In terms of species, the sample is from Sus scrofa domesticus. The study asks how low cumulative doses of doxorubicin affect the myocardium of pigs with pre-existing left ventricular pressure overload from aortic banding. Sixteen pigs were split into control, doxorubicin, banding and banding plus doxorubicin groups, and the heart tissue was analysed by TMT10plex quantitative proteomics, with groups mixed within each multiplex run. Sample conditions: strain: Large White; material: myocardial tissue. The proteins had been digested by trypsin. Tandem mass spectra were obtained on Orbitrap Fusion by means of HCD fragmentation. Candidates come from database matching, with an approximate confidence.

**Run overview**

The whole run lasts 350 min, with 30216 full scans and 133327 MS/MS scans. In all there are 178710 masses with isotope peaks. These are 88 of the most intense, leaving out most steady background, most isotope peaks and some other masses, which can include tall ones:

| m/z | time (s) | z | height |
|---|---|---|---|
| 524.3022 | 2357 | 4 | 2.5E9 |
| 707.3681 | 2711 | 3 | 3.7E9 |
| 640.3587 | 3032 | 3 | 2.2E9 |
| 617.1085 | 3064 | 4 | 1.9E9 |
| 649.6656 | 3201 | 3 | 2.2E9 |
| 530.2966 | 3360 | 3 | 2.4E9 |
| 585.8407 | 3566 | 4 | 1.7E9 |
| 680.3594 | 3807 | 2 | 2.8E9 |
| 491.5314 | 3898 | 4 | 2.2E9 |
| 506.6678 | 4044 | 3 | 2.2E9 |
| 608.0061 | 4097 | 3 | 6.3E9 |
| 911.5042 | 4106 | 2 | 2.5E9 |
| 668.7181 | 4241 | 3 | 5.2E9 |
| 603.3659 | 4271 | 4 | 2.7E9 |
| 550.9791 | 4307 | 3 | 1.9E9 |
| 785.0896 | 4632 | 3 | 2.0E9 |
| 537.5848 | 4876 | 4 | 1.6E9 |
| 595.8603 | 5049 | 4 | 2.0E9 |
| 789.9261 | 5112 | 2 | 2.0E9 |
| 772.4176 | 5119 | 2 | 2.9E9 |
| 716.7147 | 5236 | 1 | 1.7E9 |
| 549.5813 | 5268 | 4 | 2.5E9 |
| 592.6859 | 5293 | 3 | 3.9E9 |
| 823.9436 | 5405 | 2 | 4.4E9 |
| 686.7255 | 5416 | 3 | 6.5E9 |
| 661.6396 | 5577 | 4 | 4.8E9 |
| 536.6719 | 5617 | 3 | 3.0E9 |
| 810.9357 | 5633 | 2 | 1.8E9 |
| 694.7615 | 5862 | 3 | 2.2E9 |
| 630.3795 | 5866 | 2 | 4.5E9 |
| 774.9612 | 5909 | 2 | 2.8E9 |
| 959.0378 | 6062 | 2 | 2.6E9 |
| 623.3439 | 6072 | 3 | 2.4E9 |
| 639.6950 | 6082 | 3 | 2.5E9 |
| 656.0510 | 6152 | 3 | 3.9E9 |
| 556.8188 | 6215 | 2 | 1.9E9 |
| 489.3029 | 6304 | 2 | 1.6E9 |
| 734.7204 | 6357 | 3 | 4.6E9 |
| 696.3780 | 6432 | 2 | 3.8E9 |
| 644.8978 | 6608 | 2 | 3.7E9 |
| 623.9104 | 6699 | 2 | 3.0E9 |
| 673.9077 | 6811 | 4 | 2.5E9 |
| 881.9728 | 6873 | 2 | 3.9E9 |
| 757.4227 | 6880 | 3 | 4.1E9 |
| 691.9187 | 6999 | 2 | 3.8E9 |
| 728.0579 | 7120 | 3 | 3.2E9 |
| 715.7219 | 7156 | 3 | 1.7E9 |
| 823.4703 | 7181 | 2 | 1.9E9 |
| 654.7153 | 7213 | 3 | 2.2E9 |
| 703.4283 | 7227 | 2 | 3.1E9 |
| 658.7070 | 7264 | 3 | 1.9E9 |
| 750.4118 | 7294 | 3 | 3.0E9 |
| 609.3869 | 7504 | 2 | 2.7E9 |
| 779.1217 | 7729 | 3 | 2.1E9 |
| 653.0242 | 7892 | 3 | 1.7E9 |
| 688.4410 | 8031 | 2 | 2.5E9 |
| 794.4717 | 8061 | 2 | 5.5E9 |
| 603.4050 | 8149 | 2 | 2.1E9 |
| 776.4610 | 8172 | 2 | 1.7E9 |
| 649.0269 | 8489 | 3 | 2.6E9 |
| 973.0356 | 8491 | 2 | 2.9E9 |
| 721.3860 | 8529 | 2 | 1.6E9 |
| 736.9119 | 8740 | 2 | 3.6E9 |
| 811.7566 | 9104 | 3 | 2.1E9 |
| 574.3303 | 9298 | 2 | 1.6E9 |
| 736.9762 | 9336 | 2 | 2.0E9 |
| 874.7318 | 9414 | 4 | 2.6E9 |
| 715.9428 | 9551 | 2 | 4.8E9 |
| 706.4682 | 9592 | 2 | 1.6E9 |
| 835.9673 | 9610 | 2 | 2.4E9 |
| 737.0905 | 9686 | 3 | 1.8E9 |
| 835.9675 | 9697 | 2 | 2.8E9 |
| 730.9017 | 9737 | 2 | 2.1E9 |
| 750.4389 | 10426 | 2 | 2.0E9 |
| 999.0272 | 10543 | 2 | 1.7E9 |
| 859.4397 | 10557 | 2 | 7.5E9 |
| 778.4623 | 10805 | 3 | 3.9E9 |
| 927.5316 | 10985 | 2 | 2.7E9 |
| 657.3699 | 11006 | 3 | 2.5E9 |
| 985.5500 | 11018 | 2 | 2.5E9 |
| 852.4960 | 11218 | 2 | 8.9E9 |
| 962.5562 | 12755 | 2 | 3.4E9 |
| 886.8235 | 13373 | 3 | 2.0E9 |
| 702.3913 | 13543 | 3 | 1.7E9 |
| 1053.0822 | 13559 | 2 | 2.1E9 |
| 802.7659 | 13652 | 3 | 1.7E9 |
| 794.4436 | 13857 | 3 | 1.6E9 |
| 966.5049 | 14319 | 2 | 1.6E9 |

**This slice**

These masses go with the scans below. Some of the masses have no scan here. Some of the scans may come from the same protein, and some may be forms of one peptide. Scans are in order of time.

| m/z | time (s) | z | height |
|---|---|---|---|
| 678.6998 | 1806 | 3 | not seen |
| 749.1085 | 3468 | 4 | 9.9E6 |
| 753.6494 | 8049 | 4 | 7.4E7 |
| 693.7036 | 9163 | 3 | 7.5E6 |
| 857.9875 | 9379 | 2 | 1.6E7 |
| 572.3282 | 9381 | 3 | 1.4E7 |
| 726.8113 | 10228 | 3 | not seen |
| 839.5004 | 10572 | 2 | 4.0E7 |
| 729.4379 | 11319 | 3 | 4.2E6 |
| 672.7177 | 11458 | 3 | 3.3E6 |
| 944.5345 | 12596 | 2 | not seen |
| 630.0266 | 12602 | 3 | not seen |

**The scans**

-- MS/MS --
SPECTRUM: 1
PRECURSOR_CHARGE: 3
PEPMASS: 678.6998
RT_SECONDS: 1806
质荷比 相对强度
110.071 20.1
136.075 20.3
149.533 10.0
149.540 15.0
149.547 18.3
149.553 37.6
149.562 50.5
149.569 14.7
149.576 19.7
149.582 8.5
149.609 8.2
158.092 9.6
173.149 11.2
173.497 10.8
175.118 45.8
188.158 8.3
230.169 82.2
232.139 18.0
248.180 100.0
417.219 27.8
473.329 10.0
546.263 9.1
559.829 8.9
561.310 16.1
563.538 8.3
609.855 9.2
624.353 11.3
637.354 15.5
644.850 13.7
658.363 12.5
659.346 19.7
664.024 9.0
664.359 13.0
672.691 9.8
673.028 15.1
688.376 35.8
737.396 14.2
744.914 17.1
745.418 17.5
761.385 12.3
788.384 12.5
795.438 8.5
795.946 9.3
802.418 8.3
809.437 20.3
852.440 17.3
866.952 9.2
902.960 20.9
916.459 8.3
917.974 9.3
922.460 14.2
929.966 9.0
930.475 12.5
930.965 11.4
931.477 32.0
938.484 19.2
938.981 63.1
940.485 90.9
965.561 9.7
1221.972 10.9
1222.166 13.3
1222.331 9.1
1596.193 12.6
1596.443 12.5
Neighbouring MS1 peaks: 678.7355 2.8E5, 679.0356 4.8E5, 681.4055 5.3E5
Likeliest peptide: [+229.1629]-TTEAEK[+229.1629]QELENQR
Confidence: 0.99
Marked peaks: 158.09: y1-17, 175.12: y1, 230.17: whole tag, 417.22: y3, 546.26: y4, 559.83: b6^2, 561.31: b3, 637.35: y8^2, 659.35: y5, 672.69: precursor-18^3, 673.03: precursor-17^3, 688.38: b8^2, 737.40: y10^2, 744.91: b9^2, 745.42: b9^2 13C, 761.39: b5, 788.38: y6, 809.44: b10^2, 852.44: y12^2, 916.46: y7

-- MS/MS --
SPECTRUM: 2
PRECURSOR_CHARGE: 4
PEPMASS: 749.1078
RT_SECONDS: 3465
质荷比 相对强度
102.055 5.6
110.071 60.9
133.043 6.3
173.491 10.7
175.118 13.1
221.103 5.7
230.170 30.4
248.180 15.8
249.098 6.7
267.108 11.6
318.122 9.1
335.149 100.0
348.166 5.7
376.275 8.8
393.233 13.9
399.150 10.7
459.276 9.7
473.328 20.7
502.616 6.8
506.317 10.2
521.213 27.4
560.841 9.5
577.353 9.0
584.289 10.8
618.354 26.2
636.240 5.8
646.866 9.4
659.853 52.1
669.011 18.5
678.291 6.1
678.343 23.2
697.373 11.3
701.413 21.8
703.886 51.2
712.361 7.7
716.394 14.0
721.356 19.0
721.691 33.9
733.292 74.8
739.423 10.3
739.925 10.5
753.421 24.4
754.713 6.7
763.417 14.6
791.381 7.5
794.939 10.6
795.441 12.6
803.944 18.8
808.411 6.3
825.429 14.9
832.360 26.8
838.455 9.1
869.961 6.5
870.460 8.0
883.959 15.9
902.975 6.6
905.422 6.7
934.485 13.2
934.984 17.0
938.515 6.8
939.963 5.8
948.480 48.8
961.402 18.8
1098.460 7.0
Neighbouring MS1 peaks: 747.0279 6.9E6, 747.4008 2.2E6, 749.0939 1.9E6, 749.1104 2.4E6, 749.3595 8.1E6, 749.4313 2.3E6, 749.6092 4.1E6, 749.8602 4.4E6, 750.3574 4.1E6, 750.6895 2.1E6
Likeliest peptide: [+229.1629]-YLAADK[+229.1629]DGNVTC[+57.0215]EHEVPDADC[+57.0215]R
Confidence: 0.99
Marked peaks: 102.06: imm(E), 110.07: imm(H), 133.04: imm(C(cam)), 175.12: y1, 230.17: whole tag, 249.10: int(EH-18), 267.11: int(EH), 318.12: y2-17, 335.15: y2, 393.23: b1, 399.15: int(PDAD), 506.32: b2, 521.21: y4, 560.84: b6^2, 577.35: b3, 618.35: b7^2, 636.24: y5, 646.87: b8^2, 678.34: b14^3, 703.89: b9^2, 721.36: b15^3, 721.69: b15^3 13C, 733.29: y6, 753.42: b10^2, 763.42: b5, 794.94: b11-18^2, 795.44: b11-18^2 13C, 803.94: b11^2, 832.36: y7, 883.96: b12^2, 939.96: b13-17^2, 948.48: b13^2, 961.40: y8, 1098.46: y9
Likely interfering peptide: [+229.1629]-M[+15.9949]EGDLNEM[+15.9949]EIQLSHANR (3+), giving 584.29: y5, 678.29: b4, 697.37: y6, 791.38: b5, 825.43: y7, 905.42: b6, 938.52: y8

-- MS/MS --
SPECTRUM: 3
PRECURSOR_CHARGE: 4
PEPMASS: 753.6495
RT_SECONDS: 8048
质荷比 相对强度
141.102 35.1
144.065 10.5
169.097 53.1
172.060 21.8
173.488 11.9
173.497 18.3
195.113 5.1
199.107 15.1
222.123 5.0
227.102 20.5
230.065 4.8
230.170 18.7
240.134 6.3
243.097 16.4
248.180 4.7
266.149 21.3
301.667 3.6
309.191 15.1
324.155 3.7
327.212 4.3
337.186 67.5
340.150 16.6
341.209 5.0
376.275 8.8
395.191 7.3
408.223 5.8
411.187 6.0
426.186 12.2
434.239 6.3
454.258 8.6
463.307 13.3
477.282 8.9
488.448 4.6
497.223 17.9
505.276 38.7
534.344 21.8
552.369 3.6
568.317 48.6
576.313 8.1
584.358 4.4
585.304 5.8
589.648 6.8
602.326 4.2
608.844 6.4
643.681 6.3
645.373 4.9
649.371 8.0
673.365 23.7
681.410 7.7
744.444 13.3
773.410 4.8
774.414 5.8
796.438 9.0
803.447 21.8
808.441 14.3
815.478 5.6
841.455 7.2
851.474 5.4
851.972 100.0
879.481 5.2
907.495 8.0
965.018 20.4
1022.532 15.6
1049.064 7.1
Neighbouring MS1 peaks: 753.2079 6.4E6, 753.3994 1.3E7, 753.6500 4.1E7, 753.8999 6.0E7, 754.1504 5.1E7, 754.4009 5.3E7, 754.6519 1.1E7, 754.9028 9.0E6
Likeliest peptide: [+229.1629]-DGLSAWELIELIGNGQFSK[+229.1629]GM[+15.9949]DR as its M+1 isotope
Confidence: 0.25
Could also be: another sequence or form 0.75
Marked peaks: 230.17: whole tag, 602.33: b4, 645.37: a5, 673.37: b5, 841.46: b6-18, 851.47: y5

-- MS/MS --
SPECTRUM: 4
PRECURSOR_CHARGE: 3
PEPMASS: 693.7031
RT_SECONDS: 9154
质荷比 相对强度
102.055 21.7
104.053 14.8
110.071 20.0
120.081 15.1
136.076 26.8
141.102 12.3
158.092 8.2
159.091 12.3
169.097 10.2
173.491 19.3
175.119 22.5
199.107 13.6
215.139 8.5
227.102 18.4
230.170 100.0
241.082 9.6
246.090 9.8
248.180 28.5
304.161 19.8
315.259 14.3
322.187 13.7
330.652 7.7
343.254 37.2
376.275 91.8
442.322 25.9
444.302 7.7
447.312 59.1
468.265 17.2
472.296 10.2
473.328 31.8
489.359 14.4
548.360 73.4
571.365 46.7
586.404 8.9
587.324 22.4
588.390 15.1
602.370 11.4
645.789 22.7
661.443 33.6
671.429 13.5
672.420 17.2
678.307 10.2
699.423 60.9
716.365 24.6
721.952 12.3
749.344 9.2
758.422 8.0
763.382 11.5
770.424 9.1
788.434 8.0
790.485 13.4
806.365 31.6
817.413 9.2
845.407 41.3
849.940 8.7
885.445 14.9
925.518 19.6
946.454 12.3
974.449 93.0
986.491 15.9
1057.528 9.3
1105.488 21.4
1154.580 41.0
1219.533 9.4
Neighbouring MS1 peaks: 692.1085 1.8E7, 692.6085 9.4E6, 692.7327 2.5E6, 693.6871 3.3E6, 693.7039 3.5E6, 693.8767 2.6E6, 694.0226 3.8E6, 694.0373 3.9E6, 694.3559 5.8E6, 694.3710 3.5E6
Likeliest peptide: [+229.1629]-LVEQPEPATGYTLEFR
Confidence: 0.99
Marked peaks: 102.06: imm(E), 120.08: imm(F), 136.08: imm(Y), 158.09: y1-17, 175.12: y1, 230.17: whole tag, 315.26: a1, 322.19: y2, 343.25: b1, 442.32: b2, 571.37: b3, 671.43: a4, 699.42: b4, 885.45: y7, 925.52: b6, 986.49: y8, 1057.53: y9, 1154.58: y10
Likely interfering peptide: [+229.1629]-LEDEEEMNAELTAK[+229.1629] (3+), giving 376.28: y1, 447.31: y2, 472.30: b2, 548.36: y3, 587.32: b3, 661.44: y4, 716.37: b4, 790.49: y5, 845.41: b5, 974.45: b6, 1105.49: b7, 1219.53: b8

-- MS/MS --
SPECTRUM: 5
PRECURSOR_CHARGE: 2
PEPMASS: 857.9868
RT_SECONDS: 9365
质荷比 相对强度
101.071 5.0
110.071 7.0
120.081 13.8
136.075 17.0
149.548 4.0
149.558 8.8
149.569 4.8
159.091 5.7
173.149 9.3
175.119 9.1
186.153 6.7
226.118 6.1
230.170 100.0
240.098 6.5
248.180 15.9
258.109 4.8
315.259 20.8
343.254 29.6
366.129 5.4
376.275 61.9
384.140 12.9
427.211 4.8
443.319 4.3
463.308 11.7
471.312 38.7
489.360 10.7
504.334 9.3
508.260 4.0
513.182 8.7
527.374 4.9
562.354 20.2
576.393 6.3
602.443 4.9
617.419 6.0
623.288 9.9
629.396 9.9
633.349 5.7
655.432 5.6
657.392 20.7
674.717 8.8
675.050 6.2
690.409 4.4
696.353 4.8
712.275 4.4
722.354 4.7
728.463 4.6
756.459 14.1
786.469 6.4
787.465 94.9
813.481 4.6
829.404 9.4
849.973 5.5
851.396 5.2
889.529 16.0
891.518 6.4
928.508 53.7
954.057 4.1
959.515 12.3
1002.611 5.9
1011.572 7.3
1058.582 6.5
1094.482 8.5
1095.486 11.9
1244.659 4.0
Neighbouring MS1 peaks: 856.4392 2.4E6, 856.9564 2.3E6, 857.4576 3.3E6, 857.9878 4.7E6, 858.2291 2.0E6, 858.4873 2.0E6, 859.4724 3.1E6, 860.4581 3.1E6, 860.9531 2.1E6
Likeliest peptide: [+229.1629]-IQWVGDPQWK[+229.1629]
Confidence: 0.99
Marked peaks: 101.07: imm(Q), 159.09: imm(W), 226.12: int(PQ), 230.17: whole tag, 315.26: a1, 343.25: b1, 376.28: y1, 443.32: a2, 471.31: b2, 562.35: y2, 629.40: a3, 657.39: b3, 690.41: y3, 728.46: a4, 756.46: b4, 787.47: y4, 813.48: b5, 928.51: b6, 959.52: y6, 1058.58: y7, 1244.66: y8

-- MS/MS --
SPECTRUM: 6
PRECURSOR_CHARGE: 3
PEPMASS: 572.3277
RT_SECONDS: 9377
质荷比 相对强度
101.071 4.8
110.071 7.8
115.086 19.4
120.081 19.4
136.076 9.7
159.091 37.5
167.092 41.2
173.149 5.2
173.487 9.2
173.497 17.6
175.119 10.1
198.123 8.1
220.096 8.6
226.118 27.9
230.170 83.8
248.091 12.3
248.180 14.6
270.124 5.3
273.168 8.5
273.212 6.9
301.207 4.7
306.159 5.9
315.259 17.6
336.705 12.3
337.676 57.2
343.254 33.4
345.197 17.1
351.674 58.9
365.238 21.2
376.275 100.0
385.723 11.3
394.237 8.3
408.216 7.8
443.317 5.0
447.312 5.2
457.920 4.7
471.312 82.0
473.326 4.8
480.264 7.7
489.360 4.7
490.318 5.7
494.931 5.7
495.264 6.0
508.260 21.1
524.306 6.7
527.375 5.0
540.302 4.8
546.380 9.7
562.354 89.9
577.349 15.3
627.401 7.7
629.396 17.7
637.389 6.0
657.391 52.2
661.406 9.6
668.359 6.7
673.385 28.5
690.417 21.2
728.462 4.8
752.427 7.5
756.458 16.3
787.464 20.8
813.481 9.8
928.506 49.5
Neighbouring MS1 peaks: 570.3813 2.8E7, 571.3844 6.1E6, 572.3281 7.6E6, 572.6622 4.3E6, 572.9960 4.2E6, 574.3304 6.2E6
Same neutral mass as scan 5, in a different charge state and at about the same time. Recurring here: scan 5's b3, b4, b5, b6, y1, y2, y3 and y4.
Likeliest peptide: [+229.1629]-IQWVGDPQWK[+229.1629]
Confidence: 0.99
Marked peaks: 101.07: imm(Q), 159.09: imm(W), 198.12: int(PQ-28), 226.12: int(PQ), 230.17: whole tag, 273.17: y2-17^2, 315.26: a1, 343.25: b1, 376.28: y1, 385.72: y4-17^2, 394.24: y4^2, 443.32: a2, 471.31: b2, 480.26: y6^2, 562.35: y2, 629.40: a3, 657.39: b3, 673.39: y3-17, 690.42: y3, 728.46: a4, 756.46: b4, 787.46: y4, 813.48: b5, 928.51: b6

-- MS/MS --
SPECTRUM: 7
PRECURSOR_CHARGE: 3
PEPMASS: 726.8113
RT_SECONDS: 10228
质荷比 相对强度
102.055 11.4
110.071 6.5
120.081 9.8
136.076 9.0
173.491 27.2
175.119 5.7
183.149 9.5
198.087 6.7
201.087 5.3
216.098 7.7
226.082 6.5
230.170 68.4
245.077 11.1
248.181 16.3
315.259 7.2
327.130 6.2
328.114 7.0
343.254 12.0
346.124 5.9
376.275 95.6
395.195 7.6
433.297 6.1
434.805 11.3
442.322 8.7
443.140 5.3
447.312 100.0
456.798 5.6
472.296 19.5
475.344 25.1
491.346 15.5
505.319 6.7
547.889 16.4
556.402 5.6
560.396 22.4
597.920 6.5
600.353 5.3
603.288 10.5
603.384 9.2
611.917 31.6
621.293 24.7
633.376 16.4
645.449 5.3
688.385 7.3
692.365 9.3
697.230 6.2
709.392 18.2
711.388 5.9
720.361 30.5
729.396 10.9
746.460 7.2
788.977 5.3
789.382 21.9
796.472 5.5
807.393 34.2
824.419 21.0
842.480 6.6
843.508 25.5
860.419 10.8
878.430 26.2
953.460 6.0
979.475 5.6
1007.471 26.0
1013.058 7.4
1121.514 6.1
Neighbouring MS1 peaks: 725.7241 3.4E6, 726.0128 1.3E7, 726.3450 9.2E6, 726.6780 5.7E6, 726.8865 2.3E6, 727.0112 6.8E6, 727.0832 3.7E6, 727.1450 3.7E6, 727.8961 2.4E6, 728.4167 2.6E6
Likeliest peptide: [+229.1629]-AK[+229.1629]PLLLQLPIGEAK[+229.1629]
Confidence: 0.99
Marked peaks: 102.06: imm(E), 230.17: whole tag, 376.28: y1, 434.81: b4^2, 447.31: y2, 491.35: b5^2, 547.89: b6^2, 611.92: b7^2, 633.38: y4, 746.46: y5, 843.51: y6

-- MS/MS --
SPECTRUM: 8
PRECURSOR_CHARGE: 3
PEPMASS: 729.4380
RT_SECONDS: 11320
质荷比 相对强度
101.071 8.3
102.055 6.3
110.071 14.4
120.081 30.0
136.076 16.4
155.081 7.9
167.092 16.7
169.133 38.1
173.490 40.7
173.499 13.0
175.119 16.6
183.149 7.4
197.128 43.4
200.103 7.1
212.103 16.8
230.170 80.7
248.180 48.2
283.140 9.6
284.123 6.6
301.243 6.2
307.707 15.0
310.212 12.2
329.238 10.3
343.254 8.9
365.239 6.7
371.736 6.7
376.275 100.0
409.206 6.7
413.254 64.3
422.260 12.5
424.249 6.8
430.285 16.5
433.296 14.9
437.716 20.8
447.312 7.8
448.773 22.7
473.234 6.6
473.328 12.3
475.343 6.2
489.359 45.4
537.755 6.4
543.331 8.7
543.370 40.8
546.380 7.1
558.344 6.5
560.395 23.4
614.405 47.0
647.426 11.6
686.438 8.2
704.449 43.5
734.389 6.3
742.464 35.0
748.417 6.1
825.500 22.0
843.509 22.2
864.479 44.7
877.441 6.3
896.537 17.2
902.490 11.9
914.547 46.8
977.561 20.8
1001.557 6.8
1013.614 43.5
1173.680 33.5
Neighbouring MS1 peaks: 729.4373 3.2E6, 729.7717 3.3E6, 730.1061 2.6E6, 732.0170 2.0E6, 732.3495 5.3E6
Likeliest peptide: [+229.1629]-VTLAQTAVPVLC[+57.0215]GSALK[+229.1629]
Confidence: 0.99
Marked peaks: 101.07: imm(Q), 169.13: int(VP-28), 197.13: int(VP), 200.10: int(AQ), 230.17: whole tag, 301.24: a1, 310.21: int(PVL), 329.24: b1, 376.28: y1, 430.29: b2, 489.36: y2, 543.37: b3, 560.40: y3, 614.41: b4, 647.43: y4, 686.44: y5-18, 704.45: y5, 742.46: b5, 825.50: b6-18, 843.51: b6, 864.48: y6, 896.54: b7-18, 914.55: b7, 977.56: y7, 1013.61: b8, 1173.68: y9

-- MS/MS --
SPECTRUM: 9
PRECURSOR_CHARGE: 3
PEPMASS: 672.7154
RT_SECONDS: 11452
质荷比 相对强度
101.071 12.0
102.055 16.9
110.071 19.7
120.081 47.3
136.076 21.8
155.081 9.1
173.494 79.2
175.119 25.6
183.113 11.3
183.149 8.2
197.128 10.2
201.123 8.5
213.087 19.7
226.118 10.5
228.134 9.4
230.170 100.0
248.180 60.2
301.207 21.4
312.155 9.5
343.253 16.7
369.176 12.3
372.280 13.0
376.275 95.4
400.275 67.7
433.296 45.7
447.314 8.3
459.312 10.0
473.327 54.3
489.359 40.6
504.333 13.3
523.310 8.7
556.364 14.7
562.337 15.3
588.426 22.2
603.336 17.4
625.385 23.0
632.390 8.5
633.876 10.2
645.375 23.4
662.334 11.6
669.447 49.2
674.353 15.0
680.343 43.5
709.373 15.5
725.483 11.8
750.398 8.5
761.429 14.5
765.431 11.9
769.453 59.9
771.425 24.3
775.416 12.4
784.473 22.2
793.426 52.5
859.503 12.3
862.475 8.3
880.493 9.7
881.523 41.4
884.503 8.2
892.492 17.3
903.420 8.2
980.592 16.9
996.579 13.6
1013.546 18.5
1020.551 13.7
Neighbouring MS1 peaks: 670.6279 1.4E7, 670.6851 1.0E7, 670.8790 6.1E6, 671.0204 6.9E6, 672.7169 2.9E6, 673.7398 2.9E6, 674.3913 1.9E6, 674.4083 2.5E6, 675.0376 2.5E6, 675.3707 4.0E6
Likeliest peptide: [+229.1629]-ESFSLVQVQPGVDIIR
Confidence: 0.90
Marked peaks: 101.07: imm(Q), 102.06: imm(E), 120.08: imm(F), 175.12: y1, 230.17: whole tag, 662.33: b4-18, 680.34: b4, 765.43: a5, 769.45: y7, 775.42: b5-18, 793.43: b5, 892.49: b6, 996.58: y9, 1020.55: b7

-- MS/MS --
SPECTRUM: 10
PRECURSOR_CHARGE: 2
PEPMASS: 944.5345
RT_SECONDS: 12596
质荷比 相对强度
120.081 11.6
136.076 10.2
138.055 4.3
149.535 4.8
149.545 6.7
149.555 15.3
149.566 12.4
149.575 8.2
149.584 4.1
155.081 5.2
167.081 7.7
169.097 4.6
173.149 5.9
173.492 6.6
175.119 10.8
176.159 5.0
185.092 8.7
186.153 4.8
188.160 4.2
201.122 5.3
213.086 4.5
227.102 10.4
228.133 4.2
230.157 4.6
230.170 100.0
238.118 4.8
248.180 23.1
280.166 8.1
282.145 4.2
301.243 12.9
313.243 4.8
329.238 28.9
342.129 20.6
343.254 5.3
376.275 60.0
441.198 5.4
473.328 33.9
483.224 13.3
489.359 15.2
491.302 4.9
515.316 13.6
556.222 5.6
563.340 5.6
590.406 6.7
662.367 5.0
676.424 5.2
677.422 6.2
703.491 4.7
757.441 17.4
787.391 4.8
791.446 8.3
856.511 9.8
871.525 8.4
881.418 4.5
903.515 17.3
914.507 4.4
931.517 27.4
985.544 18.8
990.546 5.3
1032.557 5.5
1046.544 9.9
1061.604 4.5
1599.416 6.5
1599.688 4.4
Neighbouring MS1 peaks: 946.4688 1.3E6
Likeliest peptide: [+229.1629]-VWLEVEPEGMLK[+229.1629]
Confidence: 0.99
Marked peaks: 230.17: whole tag, 301.24: a1, 329.24: b1, 376.28: y1, 489.36: y2, 515.32: b2, 677.42: y4, 757.44: b4, 856.51: b5, 903.52: y6, 1032.56: y7

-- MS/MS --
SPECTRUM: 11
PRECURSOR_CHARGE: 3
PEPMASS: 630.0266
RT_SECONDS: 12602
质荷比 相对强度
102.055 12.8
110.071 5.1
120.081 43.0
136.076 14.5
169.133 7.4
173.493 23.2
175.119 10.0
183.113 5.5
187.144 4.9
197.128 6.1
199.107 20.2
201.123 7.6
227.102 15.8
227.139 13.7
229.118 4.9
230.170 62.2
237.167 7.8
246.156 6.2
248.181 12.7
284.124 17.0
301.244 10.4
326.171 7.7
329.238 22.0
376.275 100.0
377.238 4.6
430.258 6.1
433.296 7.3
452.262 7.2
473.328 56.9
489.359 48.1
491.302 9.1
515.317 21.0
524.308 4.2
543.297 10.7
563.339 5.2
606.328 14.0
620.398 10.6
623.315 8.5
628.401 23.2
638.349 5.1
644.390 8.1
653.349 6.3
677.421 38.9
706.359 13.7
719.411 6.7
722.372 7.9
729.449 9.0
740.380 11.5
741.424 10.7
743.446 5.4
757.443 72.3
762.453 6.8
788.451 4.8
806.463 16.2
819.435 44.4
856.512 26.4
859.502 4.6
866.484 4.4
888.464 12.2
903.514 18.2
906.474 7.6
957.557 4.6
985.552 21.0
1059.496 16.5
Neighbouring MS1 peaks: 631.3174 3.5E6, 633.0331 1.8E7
Same neutral mass as scan 10, at another charge and at about the same time. Recurring here: that scan's b1, b2, b4, b5, y1, y2, y4 and y6.
Likeliest peptide: [+229.1629]-VWLEVEPEGMLK[+229.1629]
Confidence: 0.99
Marked peaks: 102.06: imm(E), 199.11: int(EP-28), 201.12: int(EV-28), 227.10: int(EP), 229.12: int(EV), 230.17: whole tag, 284.12: int(PEG), 301.24: a1, 326.17: int(VEP), 329.24: b1, 376.28: y1, 452.26: y6^2, 489.36: y2, 515.32: b2, 620.40: y3, 628.40: b3, 677.42: y4, 729.45: a4, 757.44: b4, 788.45: y5-18, 806.46: y5, 856.51: b5, 903.51: y6, 957.56: a6, 985.55: b6

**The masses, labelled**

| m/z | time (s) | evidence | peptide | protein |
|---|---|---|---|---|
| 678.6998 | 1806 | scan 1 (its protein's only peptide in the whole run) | [+229.1629]-TTEAEK[+229.1629]QELENQR | SWAP70 (rests on one peptide) |
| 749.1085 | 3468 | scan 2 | [+229.1629]-YLAADK[+229.1629]DGNVTC[+57.0215]EHEVPDADC[+57.0215]R | FSCN1 |
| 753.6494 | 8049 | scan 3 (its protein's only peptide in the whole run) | [+229.1629]-DGLSAWELIELIGNGQFSK[+229.1629]GM[+15.9949]DR as its M+1 isotope (only a guess) | SWAP70, if the peptide is right (rests on one peptide) |
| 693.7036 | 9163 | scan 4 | [+229.1629]-LVEQPEPATGYTLEFR | FSCN1 |
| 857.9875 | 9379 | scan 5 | [+229.1629]-IQWVGDPQWK[+229.1629] | MPZ |
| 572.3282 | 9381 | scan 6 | [+229.1629]-IQWVGDPQWK[+229.1629] | MPZ |
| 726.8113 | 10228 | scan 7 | [+229.1629]-AK[+229.1629]PLLLQLPIGEAK[+229.1629] | GFM2 |
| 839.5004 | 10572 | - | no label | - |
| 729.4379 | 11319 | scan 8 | [+229.1629]-VTLAQTAVPVLC[+57.0215]GSALK[+229.1629] | GFM2 |
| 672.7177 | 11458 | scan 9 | [+229.1629]-ESFSLVQVQPGVDIIR | BAG6 |
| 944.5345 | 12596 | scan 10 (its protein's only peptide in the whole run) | [+229.1629]-VWLEVEPEGMLK[+229.1629] | MCAM (rests on one peptide) |
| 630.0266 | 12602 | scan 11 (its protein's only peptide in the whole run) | [+229.1629]-VWLEVEPEGMLK[+229.1629] | MCAM (rests on one peptide) |

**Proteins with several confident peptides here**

- Scans 2 and 4: 2 peptides of Fascin (FSCN1, A0A4X1TSZ4). These scans cover residues 69-90 and 202-217 of its 493 residues.
- Scans 7 and 8: 2 peptides of Ribosome-releasing factor 2, mitochondrial (GFM2, A0A4X1SRA1). These scans cover residues 711-724 and 812-828 of its 1271 residues.